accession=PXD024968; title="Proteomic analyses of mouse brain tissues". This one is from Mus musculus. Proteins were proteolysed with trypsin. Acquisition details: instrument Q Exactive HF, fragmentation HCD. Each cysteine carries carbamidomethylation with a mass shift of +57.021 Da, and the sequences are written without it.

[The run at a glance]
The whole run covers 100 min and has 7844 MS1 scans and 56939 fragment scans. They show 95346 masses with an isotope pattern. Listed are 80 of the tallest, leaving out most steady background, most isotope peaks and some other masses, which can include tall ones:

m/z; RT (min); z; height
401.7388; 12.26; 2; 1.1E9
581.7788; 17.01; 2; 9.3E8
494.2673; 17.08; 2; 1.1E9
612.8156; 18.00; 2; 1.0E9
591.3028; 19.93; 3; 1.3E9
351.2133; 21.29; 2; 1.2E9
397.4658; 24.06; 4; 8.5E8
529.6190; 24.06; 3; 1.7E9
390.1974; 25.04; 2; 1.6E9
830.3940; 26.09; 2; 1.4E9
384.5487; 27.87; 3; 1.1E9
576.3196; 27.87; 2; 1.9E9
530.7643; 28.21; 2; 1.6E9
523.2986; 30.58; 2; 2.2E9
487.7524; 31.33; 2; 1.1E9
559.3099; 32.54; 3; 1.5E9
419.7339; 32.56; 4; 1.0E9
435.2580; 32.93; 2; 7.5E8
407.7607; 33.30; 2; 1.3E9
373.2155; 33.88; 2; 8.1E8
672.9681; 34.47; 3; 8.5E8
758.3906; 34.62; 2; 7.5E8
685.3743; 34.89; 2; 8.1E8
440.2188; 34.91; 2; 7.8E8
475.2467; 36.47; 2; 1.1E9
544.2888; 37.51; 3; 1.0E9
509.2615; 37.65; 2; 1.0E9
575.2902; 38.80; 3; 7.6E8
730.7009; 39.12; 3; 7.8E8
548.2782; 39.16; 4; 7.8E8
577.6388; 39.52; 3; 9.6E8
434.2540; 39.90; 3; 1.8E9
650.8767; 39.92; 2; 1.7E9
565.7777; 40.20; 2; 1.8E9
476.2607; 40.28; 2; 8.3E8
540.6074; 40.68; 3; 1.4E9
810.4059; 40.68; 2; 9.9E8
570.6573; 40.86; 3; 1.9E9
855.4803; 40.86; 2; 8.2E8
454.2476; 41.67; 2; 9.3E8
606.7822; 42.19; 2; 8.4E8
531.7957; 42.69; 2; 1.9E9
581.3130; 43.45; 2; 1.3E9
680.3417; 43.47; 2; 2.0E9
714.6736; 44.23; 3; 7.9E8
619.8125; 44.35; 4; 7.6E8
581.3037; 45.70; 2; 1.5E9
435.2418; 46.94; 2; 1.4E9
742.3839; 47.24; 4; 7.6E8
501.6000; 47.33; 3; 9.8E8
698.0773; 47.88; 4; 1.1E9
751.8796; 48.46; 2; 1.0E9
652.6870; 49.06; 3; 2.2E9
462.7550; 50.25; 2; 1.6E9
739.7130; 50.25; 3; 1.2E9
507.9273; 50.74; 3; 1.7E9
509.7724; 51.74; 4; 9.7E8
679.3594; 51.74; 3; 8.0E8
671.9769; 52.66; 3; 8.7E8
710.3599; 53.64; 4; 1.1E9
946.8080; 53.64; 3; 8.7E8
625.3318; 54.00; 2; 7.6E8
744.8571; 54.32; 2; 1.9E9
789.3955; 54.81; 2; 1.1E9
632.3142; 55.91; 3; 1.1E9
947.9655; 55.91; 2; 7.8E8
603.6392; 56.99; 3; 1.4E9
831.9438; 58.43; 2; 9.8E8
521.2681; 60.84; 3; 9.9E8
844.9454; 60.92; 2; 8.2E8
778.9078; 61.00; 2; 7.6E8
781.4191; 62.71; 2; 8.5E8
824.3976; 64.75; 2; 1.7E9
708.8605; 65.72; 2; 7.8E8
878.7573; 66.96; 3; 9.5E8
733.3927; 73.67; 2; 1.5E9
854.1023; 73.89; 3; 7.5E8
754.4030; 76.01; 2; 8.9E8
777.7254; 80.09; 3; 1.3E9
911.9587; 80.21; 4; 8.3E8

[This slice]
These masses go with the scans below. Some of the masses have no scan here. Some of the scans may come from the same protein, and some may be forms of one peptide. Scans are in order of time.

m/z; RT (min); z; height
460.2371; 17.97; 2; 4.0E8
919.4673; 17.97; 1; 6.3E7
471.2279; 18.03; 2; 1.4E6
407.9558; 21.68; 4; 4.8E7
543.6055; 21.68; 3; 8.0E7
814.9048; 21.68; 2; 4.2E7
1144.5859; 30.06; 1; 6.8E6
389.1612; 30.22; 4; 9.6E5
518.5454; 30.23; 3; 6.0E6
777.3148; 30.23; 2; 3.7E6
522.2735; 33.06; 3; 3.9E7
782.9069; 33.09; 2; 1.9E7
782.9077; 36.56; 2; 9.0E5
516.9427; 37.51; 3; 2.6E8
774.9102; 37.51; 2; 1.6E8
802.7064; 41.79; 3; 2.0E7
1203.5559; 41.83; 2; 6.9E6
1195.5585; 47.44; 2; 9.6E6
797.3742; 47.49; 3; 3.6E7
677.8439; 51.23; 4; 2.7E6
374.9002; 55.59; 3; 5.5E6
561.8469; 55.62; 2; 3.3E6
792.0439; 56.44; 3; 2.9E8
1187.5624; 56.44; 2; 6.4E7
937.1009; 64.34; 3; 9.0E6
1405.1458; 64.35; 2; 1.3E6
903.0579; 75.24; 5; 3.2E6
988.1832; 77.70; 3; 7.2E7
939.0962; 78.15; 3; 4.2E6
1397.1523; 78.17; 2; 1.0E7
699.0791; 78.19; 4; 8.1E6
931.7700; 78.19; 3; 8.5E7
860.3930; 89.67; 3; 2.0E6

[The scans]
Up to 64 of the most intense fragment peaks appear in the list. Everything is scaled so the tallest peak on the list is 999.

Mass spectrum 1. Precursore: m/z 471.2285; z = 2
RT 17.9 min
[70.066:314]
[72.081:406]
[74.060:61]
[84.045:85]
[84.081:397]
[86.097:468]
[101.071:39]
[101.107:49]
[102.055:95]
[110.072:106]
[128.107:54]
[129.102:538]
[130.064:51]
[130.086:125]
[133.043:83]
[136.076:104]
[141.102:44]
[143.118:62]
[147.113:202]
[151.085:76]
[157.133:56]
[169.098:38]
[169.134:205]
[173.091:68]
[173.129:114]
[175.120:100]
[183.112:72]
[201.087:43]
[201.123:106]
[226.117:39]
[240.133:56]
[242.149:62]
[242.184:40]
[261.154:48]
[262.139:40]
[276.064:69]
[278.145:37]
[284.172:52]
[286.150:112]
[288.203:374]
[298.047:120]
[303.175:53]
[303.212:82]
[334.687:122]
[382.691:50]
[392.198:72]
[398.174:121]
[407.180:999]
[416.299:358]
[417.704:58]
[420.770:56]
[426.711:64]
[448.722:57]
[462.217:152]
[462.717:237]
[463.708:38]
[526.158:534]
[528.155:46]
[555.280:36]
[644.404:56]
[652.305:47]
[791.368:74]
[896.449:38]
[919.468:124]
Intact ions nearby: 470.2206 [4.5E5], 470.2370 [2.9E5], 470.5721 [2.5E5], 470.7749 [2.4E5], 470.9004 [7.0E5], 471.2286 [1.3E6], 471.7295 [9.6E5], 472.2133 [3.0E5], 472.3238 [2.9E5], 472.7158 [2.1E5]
Fragment ions: 84.081: imm K-NH3, 86.097: imm L/I, 101.107: imm K, 129.102: y1-H2O, 130.086: y1-NH3, 133.043: a1, 147.113: y1, 298.047: b2, 303.212: y2, 398.174: b6^2+, 416.299: y3, 462.217: prec-H2O^2+, 462.717: prec-NH3^2+, 526.158: b4, 644.404: y5
Match: CDIDIRK plus a sodium ion in place of a proton (+21.982 Da), site not determined
Confidence in the match: strong
Alternatives: none in contention
From: Actin, alpha skeletal muscle (Acta1, P68134) (or a close relative)

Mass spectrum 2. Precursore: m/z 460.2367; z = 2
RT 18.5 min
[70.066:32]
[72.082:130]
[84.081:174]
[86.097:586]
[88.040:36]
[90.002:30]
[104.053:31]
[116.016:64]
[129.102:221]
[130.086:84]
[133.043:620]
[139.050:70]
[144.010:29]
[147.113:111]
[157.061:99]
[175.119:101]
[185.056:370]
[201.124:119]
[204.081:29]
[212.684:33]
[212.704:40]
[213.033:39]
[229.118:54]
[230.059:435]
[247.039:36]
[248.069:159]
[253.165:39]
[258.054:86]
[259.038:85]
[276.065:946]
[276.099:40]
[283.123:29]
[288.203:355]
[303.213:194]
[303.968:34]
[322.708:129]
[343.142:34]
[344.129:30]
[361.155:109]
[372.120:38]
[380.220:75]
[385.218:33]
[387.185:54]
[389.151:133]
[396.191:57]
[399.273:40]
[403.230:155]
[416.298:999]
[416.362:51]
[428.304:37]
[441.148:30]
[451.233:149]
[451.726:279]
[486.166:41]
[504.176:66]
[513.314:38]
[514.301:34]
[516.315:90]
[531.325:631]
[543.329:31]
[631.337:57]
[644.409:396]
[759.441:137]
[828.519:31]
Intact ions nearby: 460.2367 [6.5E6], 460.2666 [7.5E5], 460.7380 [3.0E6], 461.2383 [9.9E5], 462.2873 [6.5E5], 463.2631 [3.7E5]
Against scan 1, the neutral mass is about 21.98 Da lighter. Recurring here: that scan's y1, y2, y3 and y5. Moved by the same mass, divided by the ion's charge: scan 1's b2 to 276.065, b4 to 504.176, b6^2+ to 387.185.
Fragment ions: 84.081: imm K-NH3, 86.097: imm L/I, 88.040: imm D, 129.102: y1-H2O, 130.086: y1-NH3, 133.043: a1, 147.113: y1, 201.124: internal DI-CO, 229.118: internal DI, 248.069: a2, 258.054: b2-H2O, 276.065: b2, 303.213: y2, 322.708: y5^2+, 361.155: a3, 380.220: y6^2+, 385.218: internal DIR, 387.185: b6^2+, 389.151: b3, 399.273: y3-NH3, 416.298: y3, 451.233: prec-H2O^2+, 451.726: prec-NH3^2+, 486.166: b4-H2O, 504.176: b4, 513.314: y4-H2O, 514.301: y4-NH3, 531.325: y4, 644.409: y5, 759.441: y6
Match: CDIDIRK
Confidence in the match: very strong
Alternatives: none in contention
From: Actin, alpha skeletal muscle (Acta1, P68134) (or a close relative)

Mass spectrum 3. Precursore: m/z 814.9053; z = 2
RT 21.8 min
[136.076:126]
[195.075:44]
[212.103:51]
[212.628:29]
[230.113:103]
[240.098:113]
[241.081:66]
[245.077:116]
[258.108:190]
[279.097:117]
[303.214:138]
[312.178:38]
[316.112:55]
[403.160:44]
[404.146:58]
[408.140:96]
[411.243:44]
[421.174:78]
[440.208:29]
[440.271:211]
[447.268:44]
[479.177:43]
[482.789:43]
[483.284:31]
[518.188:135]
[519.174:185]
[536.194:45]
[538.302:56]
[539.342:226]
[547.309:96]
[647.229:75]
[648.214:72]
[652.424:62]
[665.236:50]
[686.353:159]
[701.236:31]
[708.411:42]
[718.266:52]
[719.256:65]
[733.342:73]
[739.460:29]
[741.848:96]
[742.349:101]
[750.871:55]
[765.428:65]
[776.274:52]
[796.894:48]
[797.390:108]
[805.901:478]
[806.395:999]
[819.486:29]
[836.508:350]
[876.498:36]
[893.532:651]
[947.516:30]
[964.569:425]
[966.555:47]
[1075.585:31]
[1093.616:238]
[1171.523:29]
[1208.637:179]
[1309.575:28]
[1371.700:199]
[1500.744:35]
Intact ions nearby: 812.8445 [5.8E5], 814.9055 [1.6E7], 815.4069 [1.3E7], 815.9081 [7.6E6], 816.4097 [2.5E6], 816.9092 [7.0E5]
Fragment ions: 136.076: imm Y, 230.113: a2, 240.098: b2-H2O, 241.081: b2-NH3, 245.077: internal DE, 258.108: b2, 279.097: internal YD, 303.214: y2, 316.112: internal DEA, 403.160: b3-H2O, 404.146: b3-NH3, 408.140: internal EYD, 421.174: b3, 440.271: y3, 447.268: y8^2+, 479.177: internal YDEA, 482.789: y9^2+, 518.188: b4-H2O, 519.174: b4-NH3, 536.194: b4, 538.302: y10-H2O^2+, 539.342: y4, 547.309: y10^2+, 647.229: b5-H2O, 648.214: b5-NH3, 652.424: y5, 665.236: b5, 686.353: y12^2+, 718.266: b6-H2O, 719.256: b6-NH3, 733.342: b13-NH3^2+, 739.460: y6, 741.848: b13^2+, 742.349: b13^2+ isotope, 750.871: y13^2+, 776.274: b7-NH3, 805.901: prec-H2O^2+, 806.395: prec-NH3^2+, 819.486: y7-NH3, 836.508: y7, 876.498: y8-NH3, 893.532: y8, 964.569: y9, 1075.585: y10-H2O, 1093.616: y10, 1171.523: b11-H2O, 1208.637: y11, 1309.575: b12-NH3, 1371.700: y12, 1500.744: y13
Match: QEYDEAGPSIVHRK
Confidence in the match: very strong
Alternatives: none in contention
From: Actin, alpha skeletal muscle (Acta1, P68134) (or a close relative)

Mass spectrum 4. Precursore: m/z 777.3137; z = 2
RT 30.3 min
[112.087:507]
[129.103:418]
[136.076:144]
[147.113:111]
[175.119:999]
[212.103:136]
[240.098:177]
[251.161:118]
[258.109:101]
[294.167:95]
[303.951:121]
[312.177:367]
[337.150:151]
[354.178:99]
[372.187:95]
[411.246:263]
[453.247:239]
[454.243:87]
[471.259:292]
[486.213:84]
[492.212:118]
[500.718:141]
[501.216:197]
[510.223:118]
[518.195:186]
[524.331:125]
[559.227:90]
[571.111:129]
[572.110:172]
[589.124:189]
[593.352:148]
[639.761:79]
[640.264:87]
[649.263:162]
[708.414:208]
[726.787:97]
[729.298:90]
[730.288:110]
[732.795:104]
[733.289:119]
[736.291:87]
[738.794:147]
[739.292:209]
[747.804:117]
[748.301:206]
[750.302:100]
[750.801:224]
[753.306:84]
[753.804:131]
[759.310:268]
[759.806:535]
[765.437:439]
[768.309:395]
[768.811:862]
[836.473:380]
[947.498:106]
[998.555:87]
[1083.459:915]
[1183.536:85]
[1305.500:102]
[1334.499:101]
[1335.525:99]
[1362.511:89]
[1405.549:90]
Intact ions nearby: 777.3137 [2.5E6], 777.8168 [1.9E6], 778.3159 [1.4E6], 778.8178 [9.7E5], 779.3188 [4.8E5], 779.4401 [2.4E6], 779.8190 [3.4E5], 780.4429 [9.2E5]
Fragment ions: 112.087: imm R-NH3, 136.076: imm Y, 175.119: y1, 240.098: b2-H2O, 258.109: b2, 294.167: y2-H2O, 312.177: y2, 411.246: y3, 524.331: y4, 593.352: y5-H2O, 639.761: y11-H2O^2+, 640.264: y11-H2O^2+ isotope, 708.414: y6, 765.437: y7, 768.309: prec-H2O^2+, 836.473: y8, 947.498: y9-H2O
Match: QEYDEAGPSIVHR + an iron(III) ion in place of three protons (+52.911 Da) (site open)
Confidence in the match: strong
Alternatives: none in contention
From: Actin, alpha skeletal muscle (Acta1, P68134) (or a close relative)

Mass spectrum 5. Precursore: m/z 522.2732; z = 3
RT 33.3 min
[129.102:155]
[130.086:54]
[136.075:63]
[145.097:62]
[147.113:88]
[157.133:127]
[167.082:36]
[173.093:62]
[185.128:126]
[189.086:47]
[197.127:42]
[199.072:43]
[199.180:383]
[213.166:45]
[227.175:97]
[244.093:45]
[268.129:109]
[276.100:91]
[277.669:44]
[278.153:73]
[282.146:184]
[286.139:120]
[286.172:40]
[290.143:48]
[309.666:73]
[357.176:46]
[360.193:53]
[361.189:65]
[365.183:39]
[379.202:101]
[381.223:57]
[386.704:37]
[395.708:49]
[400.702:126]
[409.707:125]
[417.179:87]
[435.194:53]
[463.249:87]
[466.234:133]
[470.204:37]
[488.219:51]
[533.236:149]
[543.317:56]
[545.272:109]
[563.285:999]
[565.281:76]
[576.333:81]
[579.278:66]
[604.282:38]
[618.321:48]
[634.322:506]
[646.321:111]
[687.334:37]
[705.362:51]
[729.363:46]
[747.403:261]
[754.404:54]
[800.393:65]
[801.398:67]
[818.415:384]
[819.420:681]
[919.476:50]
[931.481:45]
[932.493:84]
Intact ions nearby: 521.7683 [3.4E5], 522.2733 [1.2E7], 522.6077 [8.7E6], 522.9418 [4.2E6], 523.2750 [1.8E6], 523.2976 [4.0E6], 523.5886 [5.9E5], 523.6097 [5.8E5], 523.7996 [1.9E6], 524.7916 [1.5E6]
Fragment ions: 129.102: y1-H2O, 130.086: y1-NH3, 145.097: internal TA-CO, 147.113: y1, 157.133: internal AL-CO, 173.093: internal TA, 185.128: internal AL, 189.086: internal ST, 268.129: internal PST-H2O, 276.100: b2, 278.153: y2, 282.146: y5^2+, 286.139: internal PST, 357.176: internal APST, 361.189: y3-H2O, 365.183: b6-H2O^2+, 379.202: y3, 400.702: b7-H2O^2+, 409.707: b7^2+, 417.179: internal PSTM, 466.234: y4, 533.236: b4, 545.272: y5-H2O, 563.285: y5, 634.322: y6, 646.321: b5, 729.363: b6-H2O, 747.403: y7, 754.404: b7-CH4SO, 800.393: b7-H2O, 801.398: b7-H2O isotope, 818.415: b7, 919.476: y9, 931.481: b8
Match: M[+15.9949]QKEITALAPSTMK
Confidence in the match: very strong
Alternatives: none in contention
From: Actin, alpha skeletal muscle (Acta1, P68134) (or a close relative)

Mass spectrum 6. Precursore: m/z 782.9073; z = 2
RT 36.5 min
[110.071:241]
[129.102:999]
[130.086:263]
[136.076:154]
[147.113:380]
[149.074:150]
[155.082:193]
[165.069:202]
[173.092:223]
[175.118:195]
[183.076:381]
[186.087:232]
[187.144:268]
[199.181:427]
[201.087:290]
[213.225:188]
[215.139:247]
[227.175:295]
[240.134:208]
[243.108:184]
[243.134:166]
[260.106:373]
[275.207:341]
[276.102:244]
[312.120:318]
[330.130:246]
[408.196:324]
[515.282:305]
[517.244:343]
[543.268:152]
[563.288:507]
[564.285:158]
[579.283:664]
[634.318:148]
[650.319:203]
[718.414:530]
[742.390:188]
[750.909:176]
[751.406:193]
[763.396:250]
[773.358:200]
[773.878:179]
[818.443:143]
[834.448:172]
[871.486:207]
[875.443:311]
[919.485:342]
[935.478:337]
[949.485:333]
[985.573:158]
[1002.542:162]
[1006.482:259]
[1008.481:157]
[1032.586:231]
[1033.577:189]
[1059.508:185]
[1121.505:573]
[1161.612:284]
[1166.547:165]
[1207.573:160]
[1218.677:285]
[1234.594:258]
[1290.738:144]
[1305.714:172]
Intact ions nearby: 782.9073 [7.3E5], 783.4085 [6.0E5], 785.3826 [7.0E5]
Fragment ions: 129.102: y1-H2O, 130.086: y1-NH3, 147.113: y1, 260.106: b2, 515.282: y5-CH4SO, 517.244: b4, 579.283: y5, 650.319: y6, 750.909: prec-CH4SO^2+, 751.406: prec-CH4SO^2+ isotope, 763.396: y7, 834.448: y8, 871.486: y9-CH4SO, 935.478: y9, 1305.714: y12
Match: MQKEITALAPSTM[+15.9949]K
Confidence in the match: weak
Alternatives: M[+15.9949]QKEITALAPSTMK - weak
From: Actin, alpha skeletal muscle (Acta1, P68134) (or a close relative)

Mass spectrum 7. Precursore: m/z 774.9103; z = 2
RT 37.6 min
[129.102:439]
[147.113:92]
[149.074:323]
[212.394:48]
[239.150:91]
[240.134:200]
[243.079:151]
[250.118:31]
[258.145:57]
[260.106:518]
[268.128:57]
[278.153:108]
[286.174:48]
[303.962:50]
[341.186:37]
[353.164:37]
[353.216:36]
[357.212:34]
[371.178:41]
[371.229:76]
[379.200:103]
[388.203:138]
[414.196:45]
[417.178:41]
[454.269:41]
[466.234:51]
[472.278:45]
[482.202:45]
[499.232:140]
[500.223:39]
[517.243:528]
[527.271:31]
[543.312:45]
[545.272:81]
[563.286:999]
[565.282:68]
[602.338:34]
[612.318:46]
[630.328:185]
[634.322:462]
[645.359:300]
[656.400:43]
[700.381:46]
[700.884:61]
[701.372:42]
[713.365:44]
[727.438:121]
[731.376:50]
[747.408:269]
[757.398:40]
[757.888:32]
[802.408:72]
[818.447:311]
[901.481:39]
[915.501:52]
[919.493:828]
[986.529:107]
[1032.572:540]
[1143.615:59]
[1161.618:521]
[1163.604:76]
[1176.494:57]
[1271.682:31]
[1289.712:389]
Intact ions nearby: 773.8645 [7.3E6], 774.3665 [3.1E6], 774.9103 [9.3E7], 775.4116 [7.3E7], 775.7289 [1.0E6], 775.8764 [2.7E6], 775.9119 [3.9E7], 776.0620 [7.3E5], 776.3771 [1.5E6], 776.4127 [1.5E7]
Compared with scan 5, this peptide measures about 15.99 Da lighter. The peaks in common include scan 5's y1, y2, y3, y4, y5, y6, y7 and y9. Shifted by that mass: that scan's b2 to 260.106, b4 to 517.243, b5 to 630.328, b7 to 802.408, b8 to 915.501.
Fragment ions: 129.102: y1-H2O, 147.113: y1, 240.134: internal KE-H2O, 243.079: b2-NH3, 258.145: internal KE, 260.106: b2, 278.153: y2, 286.174: internal ITA, 353.216: internal ALAP, 357.212: internal TALA, 371.178: b3-NH3, 371.229: internal KEI, 379.200: y3, 388.203: b3, 417.178: internal PSTM, 466.234: y4, 472.278: internal KEIT, 499.232: b4-H2O, 500.223: b4-NH3, 517.243: b4, 545.272: y5-H2O, 563.286: y5, 612.318: b5-H2O, 630.328: b5, 634.322: y6, 645.359: y12^2+, 700.381: y13-H2O^2+, 700.884: y13-NH3^2+, 713.365: b6-H2O, 731.376: b6, 747.408: y7, 802.408: b7, 818.447: y8, 901.481: y9-H2O, 915.501: b8, 919.493: y9, 986.529: b9, 1032.572: y10, 1143.615: y11-H2O, 1161.618: y11, 1289.712: y12
Match: MQKEITALAPSTMK
Confidence in the match: very strong
Alternatives: none in contention
From: Actin, alpha skeletal muscle (Acta1, P68134) (or a close relative)

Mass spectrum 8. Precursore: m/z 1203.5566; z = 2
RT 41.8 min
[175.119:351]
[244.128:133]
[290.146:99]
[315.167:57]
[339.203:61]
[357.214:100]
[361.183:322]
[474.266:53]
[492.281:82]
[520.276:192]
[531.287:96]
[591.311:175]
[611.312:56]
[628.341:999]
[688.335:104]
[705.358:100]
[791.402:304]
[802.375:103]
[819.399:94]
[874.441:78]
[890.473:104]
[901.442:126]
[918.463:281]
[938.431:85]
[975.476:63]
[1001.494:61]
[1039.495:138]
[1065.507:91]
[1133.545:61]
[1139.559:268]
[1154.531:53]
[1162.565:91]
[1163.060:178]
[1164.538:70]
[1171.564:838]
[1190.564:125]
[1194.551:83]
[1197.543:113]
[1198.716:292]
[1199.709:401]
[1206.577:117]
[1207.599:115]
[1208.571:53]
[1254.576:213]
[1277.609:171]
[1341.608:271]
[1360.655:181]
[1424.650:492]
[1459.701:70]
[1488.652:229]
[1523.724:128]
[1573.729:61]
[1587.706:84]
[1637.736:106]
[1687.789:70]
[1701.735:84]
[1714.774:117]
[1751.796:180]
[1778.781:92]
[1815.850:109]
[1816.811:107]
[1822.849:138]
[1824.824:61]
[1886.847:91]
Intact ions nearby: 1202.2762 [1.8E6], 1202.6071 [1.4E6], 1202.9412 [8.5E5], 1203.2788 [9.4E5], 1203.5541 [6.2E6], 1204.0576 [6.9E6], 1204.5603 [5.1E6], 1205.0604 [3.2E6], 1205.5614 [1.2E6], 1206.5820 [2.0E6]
Fragment ions: 175.119: y1, 244.128: b2, 290.146: y2, 339.203: b3-H2O, 357.214: b3, 361.183: y3, 474.266: y4, 492.281: a4, 520.276: b4, 531.287: y5, 591.311: b5, 611.312: y6-NH3, 628.341: y6, 688.335: b6-NH3, 705.358: b6, 791.402: y7, 802.375: b7-NH3, 819.399: b7, 874.441: y8-CH4SO, 890.473: a8, 901.442: b8-NH3, 918.463: b8, 938.431: y8, 1039.495: y9, 1065.507: b9, 1194.551: prec-H2O^2+, 1197.543: y11, 1254.576: y12, 1277.609: y13-CH4SO, 1341.608: y13, 1424.650: y14-CH4SO, 1488.652: y14, 1587.706: y15, 1701.735: y16, 1714.774: b16-CH4SO, 1751.796: y17-CH4SO, 1778.781: b16, 1886.847: y18
Match: KDLYANNVM[+15.9949]SGGTTM[+15.9949]YPGIADR
Confidence in the match: very strong
Alternatives: none in contention
From: Actin, alpha skeletal muscle (Acta1, P68134)

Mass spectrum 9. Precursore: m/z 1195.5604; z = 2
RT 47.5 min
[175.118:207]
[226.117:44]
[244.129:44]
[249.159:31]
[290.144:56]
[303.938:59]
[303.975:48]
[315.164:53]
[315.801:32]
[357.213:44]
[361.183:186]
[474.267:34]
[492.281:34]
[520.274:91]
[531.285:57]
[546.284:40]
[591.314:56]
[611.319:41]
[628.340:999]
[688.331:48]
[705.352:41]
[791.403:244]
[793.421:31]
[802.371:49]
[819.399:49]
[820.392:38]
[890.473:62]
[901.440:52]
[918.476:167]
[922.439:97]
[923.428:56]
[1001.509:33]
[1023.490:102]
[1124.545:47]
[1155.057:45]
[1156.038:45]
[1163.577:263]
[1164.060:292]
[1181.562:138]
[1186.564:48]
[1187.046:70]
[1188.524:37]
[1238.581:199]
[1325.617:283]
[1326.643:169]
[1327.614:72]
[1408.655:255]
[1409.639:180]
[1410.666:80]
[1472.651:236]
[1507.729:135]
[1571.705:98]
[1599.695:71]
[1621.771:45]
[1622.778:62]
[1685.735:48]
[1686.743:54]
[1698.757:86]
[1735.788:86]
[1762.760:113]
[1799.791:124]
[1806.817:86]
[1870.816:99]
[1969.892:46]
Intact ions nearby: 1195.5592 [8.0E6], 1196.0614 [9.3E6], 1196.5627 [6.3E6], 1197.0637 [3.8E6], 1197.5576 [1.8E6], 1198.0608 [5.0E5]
Relative to scan 8, this peptide measures about 15.99 Da lighter. Shared peaks include scan 8's b8, y1, y2, y3, y4, y5, y6 and y7. Shifted by that mass: scan 8's b16 to 1762.760, y8 to 922.439, y9 to 1023.490, y11 to 1181.562, y12 to 1238.581.
Fragment ions: 175.118: y1, 226.117: b2-H2O, 244.129: b2, 290.144: y2, 357.213: b3, 361.183: y3, 474.267: y4, 492.281: a4, 520.274: b4, 531.285: y5, 591.314: b5, 611.319: y6-NH3, 628.340: y6, 688.331: b6-NH3, 705.352: b6, 791.403: y7, 802.371: b7-NH3, 819.399: b7, 890.473: a8, 901.440: b8-NH3, 918.476: b8, 922.439: y8, 1001.509: b9-CH4SO, 1023.490: y9, 1124.545: y10, 1181.562: y11, 1186.564: prec-H2O^2+, 1187.046: prec-NH3^2+, 1238.581: y12, 1325.617: y13, 1408.655: y14-CH4SO, 1472.651: y14, 1571.705: y15, 1599.695: b15, 1621.771: y16-CH4SO, 1622.778: y16-CH4SO isotope, 1685.735: y16, 1686.743: y16 isotope, 1762.760: b16, 1799.791: y17, 1870.816: y18, 1969.892: y19-CH4SO
Match: KDLYANNVM[+15.9949]SGGTTMYPGIADR
Confidence in the match: very strong
Alternatives: none in contention
From: Actin, alpha skeletal muscle (Acta1, P68134)

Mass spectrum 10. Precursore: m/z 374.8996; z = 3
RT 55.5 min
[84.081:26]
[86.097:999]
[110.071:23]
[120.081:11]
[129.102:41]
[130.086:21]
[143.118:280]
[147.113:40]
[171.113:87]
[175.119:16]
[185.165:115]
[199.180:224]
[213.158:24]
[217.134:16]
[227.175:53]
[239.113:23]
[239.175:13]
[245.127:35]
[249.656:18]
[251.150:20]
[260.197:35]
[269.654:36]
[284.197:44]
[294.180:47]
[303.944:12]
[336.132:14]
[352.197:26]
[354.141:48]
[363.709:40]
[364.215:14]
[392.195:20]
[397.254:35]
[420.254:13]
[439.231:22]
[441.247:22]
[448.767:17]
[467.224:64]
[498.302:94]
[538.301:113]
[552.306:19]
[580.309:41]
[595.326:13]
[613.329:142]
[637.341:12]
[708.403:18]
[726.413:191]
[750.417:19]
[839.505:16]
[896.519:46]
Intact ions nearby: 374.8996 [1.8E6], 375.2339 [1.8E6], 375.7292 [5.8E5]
Fragment ions: 84.081: imm K-NH3, 86.097: imm L/I, 110.071: imm H, 129.102: y1-H2O, 130.086: y1-NH3, 143.118: internal LG-CO, 147.113: y1, 171.113: internal LG, 199.180: a2, 227.175: b2, 239.113: internal TH, 249.656: y4^2+, 251.150: internal HL, 260.197: y2, 284.197: b3, 336.132: internal DTH-H2O, 352.197: internal THL, 354.141: internal DTH, 363.709: y6^2+, 397.254: y3, 420.254: y7^2+, 448.767: y8^2+, 467.224: internal LDTH, 498.302: y4, 613.329: y5, 708.403: y6-H2O, 726.413: y6, 839.505: y7, 896.519: y8
Match: ILGLLDTHLK
Confidence in the match: very strong
Alternatives: none in contention
From: Elongation factor 1-gamma (Eef1g, Q9D8N0)

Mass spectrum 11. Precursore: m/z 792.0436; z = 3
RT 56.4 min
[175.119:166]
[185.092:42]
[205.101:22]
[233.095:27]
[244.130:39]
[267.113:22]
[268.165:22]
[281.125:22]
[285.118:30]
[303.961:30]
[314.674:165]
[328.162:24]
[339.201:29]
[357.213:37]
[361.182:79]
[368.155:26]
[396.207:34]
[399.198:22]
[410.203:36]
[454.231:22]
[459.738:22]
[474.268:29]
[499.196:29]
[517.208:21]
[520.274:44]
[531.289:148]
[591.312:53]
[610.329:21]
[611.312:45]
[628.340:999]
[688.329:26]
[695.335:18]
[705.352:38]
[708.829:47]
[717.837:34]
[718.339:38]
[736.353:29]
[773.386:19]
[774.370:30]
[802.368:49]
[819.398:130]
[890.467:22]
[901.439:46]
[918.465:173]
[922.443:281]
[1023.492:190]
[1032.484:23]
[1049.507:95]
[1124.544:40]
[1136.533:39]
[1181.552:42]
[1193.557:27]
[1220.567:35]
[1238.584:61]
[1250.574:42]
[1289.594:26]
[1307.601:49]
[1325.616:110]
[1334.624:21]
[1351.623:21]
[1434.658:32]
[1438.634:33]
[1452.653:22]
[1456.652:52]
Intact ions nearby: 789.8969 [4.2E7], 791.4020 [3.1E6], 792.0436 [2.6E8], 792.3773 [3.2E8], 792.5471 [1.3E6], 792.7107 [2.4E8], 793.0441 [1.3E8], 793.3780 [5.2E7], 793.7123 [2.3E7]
Relative to scan 9, this peptide measures about 16.00 Da lighter. Recurring here: scan 9's y5, y6, y8, y9, y10, y11, y12 and y13. Shifted by that mass: scan 9's y14 to 1456.652.
Fragment ions: 175.119: y1, 205.101: internal TM-CO, 233.095: internal TM, 244.130: b2, 268.165: internal PGI, 314.674: y6^2+, 328.162: internal NNV, 339.201: b3-H2O, 357.213: b3, 361.182: y3, 396.207: y7^2+, 399.198: internal ANNV, 410.203: b7^2+, 454.231: internal PGIAD, 459.738: b8^2+, 474.268: y4, 520.274: b4, 531.289: y5, 591.312: b5, 610.329: y6-H2O, 611.312: y6-NH3, 628.340: y6, 688.329: b6-NH3, 705.352: b6, 717.837: b14-H2O^2+, 718.339: b14-NH3^2+, 773.386: y7-H2O, 774.370: y7-NH3, 802.368: b7-NH3, 819.398: b7, 890.467: a8, 901.439: b8-NH3, 918.465: b8, 922.443: y8, 1023.492: y9, 1032.484: b9-NH3, 1049.507: b9, 1124.544: y10, 1136.533: b10, 1181.552: y11, 1193.557: b11, 1220.567: y12-H2O, 1238.584: y12, 1250.574: b12, 1307.601: y13-H2O, 1325.616: y13, 1351.623: b13, 1434.658: b14-H2O, 1438.634: y14-H2O, 1456.652: y14
Match: KDLYANNVMSGGTTMYPGIADR
Confidence in the match: very strong
Alternatives: none in contention
From: Actin, alpha skeletal muscle (Acta1, P68134)

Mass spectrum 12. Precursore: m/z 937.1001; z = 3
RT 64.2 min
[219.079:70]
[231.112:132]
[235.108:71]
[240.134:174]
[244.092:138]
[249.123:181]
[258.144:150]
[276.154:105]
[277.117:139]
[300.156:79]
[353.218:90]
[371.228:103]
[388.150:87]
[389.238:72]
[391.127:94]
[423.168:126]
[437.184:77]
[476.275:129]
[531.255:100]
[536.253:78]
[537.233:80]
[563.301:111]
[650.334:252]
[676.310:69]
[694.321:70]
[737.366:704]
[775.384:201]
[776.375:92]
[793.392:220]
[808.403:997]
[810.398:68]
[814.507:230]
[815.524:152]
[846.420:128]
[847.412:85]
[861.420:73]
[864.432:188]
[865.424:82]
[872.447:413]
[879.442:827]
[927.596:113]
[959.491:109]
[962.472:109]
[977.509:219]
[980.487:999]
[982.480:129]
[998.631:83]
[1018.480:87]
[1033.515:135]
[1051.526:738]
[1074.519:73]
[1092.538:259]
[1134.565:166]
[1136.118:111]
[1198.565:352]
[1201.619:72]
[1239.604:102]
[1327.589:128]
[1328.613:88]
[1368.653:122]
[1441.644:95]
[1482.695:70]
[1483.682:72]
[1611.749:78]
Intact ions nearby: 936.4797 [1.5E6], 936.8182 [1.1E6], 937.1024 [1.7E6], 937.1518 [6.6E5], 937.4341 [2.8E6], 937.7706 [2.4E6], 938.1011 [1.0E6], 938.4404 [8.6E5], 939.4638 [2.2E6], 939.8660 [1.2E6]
Fragment ions: 219.079: internal M[+15.9949]A, 240.134: b2-H2O, 244.092: internal EN, 249.123: internal FE-CO, 258.144: b2, 276.154: y2, 277.117: internal FE, 300.156: internal ALD, 353.218: b3-H2O, 371.228: b3, 389.238: y3, 391.127: internal NEM[+15.9949], 423.168: internal CYV, 437.184: internal LCY, 476.275: y4, 531.255: b4, 536.253: internal LCYV, 563.301: y5, 650.334: y6, 676.310: b5-H2O, 694.321: b5, 737.366: y7, 775.384: b6-H2O, 793.392: b6, 808.403: y8, 846.420: b7-H2O, 861.420: y9-H2O, 864.432: b7, 879.442: y9, 959.491: b8-H2O, 962.472: y10-H2O, 977.509: b8, 980.487: y10, 1033.515: y11-H2O, 1051.526: y11, 1074.519: b9-H2O, 1092.538: b9, 1134.565: y12-CH4SO, 1198.565: y12, 1239.604: b10, 1327.589: y13, 1368.653: b11, 1441.644: y14, 1482.695: b12
Match: EKLCYVALDFENEM[+15.9949]ATAASSSSLEK
Confidence in the match: very strong
Alternatives: none in contention
From: Actin, alpha skeletal muscle (Acta1, P68134) (or a close relative)

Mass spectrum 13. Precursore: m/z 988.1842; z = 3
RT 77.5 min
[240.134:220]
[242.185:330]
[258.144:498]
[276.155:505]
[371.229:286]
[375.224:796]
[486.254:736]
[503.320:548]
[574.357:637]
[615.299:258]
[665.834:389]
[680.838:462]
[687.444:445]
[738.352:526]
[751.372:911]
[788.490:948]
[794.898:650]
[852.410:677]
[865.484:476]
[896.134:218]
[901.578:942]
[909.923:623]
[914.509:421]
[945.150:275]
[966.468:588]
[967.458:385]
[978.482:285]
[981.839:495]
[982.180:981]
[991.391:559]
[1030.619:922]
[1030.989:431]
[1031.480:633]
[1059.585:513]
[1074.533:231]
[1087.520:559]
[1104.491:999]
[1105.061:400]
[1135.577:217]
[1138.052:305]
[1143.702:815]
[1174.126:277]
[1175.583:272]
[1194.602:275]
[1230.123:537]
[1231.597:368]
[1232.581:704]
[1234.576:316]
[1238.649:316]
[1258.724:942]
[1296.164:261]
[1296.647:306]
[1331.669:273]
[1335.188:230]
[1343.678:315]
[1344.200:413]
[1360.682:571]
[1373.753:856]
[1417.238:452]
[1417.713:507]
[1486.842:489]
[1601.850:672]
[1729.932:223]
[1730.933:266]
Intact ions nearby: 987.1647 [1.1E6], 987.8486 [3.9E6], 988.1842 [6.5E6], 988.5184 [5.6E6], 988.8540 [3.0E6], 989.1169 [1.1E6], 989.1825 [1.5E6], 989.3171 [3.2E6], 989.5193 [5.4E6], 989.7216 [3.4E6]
Fragment ions: none
Match: no reliable match

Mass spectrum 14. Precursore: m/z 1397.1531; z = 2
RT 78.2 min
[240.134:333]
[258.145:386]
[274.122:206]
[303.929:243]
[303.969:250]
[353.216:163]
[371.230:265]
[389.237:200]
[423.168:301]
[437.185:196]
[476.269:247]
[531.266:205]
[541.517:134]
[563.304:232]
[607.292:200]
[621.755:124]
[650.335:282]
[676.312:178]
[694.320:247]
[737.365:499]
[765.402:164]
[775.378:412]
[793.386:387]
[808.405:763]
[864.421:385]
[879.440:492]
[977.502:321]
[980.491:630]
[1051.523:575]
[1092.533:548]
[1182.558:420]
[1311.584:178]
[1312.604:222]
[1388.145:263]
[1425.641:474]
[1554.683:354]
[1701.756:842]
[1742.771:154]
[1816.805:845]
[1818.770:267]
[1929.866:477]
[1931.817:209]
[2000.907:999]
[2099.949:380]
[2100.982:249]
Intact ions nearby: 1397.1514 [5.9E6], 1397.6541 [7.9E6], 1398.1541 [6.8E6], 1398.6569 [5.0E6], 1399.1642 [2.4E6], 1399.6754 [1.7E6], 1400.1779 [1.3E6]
Relative to scan 12, the neutral mass is about 15.99 Da lighter. Recurring here: that scan's y4, y5, y6, y7, y8, y9, y10 and y11. Shifted by that mass: that scan's y12 to 1182.558, y13 to 1311.584, y14 to 1425.641.
Fragment ions: 240.134: b2-H2O, 258.145: b2, 274.122: internal LC, 353.216: b3-H2O, 371.230: b3, 389.237: y3, 423.168: internal CYV, 437.185: internal LCY, 476.269: y4, 531.266: b4, 563.304: y5, 650.335: y6, 676.312: b5-H2O, 694.320: b5, 737.365: y7, 775.378: b6-H2O, 793.386: b6, 808.405: y8, 864.421: b7, 879.440: y9, 977.502: b8, 980.491: y10, 1051.523: y11, 1092.533: b9, 1182.558: y12, 1311.584: y13, 1388.145: prec-H2O^2+, 1425.641: y14, 1554.683: y15, 1701.756: y16, 1742.771: b14, 1816.805: y17, 1929.866: y18, 2000.907: y19, 2099.949: y20
Match: EKLCYVALDFENEMATAASSSSLEK
Confidence in the match: very strong
Alternatives: none in contention
From: Actin, alpha skeletal muscle (Acta1, P68134) (or a close relative)

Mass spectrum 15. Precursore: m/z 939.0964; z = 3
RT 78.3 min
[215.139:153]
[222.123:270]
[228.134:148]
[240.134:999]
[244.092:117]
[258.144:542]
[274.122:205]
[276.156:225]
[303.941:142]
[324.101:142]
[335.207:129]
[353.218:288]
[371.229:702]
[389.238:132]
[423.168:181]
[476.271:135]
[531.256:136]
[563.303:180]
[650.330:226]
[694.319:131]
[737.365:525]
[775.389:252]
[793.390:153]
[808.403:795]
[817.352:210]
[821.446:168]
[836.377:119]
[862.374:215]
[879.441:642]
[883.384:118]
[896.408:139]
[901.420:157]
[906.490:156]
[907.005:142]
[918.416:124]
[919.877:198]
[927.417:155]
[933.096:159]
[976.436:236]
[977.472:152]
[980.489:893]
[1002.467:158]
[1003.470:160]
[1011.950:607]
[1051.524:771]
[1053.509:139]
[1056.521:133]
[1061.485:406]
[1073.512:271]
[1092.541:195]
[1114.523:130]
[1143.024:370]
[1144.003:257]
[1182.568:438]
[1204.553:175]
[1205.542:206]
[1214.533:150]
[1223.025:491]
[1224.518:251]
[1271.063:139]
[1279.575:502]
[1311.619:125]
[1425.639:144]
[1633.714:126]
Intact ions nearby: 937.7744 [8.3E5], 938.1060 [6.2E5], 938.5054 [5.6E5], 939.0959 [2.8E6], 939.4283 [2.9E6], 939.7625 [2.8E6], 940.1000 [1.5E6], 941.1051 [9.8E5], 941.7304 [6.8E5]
Fragment ions: none
Match: unknown

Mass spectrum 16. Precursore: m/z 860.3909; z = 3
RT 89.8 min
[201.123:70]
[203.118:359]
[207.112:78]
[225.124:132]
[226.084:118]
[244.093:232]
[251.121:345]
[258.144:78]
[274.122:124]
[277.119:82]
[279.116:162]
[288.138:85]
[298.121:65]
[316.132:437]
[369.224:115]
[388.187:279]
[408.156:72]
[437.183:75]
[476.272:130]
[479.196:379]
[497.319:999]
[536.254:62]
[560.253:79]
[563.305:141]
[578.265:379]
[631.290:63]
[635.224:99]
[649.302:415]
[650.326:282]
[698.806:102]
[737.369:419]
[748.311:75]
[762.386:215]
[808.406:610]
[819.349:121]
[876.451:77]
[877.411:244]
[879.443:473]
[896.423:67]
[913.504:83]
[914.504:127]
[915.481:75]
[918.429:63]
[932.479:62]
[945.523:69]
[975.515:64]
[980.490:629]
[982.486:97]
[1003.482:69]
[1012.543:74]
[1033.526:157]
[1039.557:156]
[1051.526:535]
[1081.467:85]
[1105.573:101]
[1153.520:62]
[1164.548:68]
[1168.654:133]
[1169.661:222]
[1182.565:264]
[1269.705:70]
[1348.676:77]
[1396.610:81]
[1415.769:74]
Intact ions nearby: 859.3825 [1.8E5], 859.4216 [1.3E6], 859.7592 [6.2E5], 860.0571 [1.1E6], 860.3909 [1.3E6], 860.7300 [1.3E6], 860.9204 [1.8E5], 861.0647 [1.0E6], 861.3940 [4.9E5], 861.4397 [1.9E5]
Fragment ions: 201.123: b2, 578.265: y9^2+, 915.481: b9-NH3, 932.479: b9
Match: SLSRRSSASSSDSDEMDYDLELK with an M+1 precursor
Confidence in the match: very weak
Alternatives: none in contention
From: Nuclear cap-binding protein subunit 3 (Ncbp3, Q8BZR9), if the peptide is right

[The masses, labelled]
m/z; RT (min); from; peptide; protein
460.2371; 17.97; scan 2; CDIDIRK; Acta1 (or a close relative)
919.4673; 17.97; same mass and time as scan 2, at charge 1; CDIDIRK; Acta1 (or a close relative)
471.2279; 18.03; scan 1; CDIDIRK plus a sodium ion in place of a proton (+21.982 Da), site not determined; Acta1 (or a close relative)
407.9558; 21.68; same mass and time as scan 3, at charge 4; QEYDEAGPSIVHRK; Acta1 (or a close relative)
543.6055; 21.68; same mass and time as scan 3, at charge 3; QEYDEAGPSIVHRK; Acta1 (or a close relative)
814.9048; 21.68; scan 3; QEYDEAGPSIVHRK; Acta1 (or a close relative)
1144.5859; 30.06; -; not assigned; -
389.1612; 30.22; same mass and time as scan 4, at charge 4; QEYDEAGPSIVHR + an iron(III) ion in place of three protons (+52.911 Da) (site open); Acta1 (or a close relative)
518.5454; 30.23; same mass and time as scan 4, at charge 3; QEYDEAGPSIVHR with an iron(III) ion in place of three protons (+52.911 Da); the site is not settled; Acta1 (or a close relative)
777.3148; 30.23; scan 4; QEYDEAGPSIVHR, carrying an iron(III) ion in place of three protons (+52.911 Da) at an undetermined site; Acta1 (or a close relative)
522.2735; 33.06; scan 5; M[+15.9949]QKEITALAPSTMK; Acta1 (or a close relative)
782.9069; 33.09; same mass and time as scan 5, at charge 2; M[+15.9949]QKEITALAPSTMK; Acta1 (or a close relative)
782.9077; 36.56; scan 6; MQKEITALAPSTM[+15.9949]K (site uncertain); Acta1 (or a close relative)
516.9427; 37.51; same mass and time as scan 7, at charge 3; MQKEITALAPSTMK; Acta1 (or a close relative)
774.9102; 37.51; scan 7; MQKEITALAPSTMK; Acta1 (or a close relative)
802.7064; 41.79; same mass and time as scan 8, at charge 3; KDLYANNVM[+15.9949]SGGTTM[+15.9949]YPGIADR; Acta1
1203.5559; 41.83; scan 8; KDLYANNVM[+15.9949]SGGTTM[+15.9949]YPGIADR; Acta1
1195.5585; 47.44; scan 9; KDLYANNVM[+15.9949]SGGTTMYPGIADR; Acta1
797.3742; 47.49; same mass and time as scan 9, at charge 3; KDLYANNVM[+15.9949]SGGTTMYPGIADR; Acta1
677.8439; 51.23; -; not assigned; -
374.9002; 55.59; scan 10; ILGLLDTHLK; Eef1g
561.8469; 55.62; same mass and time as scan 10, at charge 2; ILGLLDTHLK; Eef1g
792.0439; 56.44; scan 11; KDLYANNVMSGGTTMYPGIADR; Acta1
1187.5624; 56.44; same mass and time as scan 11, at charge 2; KDLYANNVMSGGTTMYPGIADR; Acta1
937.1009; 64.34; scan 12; EKLCYVALDFENEM[+15.9949]ATAASSSSLEK; Acta1 (or a close relative)
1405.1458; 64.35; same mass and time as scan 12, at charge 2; EKLCYVALDFENEM[+15.9949]ATAASSSSLEK; Acta1 (or a close relative)
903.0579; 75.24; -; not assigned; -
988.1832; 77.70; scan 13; not assigned; -
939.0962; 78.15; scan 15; not assigned; -
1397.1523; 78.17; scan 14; EKLCYVALDFENEMATAASSSSLEK; Acta1 (or a close relative)
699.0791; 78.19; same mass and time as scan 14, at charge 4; EKLCYVALDFENEMATAASSSSLEK; Acta1 (or a close relative)
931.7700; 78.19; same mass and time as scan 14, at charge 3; EKLCYVALDFENEMATAASSSSLEK; Acta1 (or a close relative)
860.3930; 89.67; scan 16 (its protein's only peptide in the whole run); SLSRRSSASSSDSDEMDYDLELK with an M+1 precursor (only a guess); Ncbp3, if the peptide is right (rests on one peptide)

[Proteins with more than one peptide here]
- Scans 1, 2, 3, 4, 5, 6, 7, 8, 9, 11, 12 and 14: 6 peptides of Actin, alpha skeletal muscle (Acta1, P68134). These scans cover residues 216-240, 287-328 and 362-375 of its 377 residues. 5 of the peptides could also come from a close relative.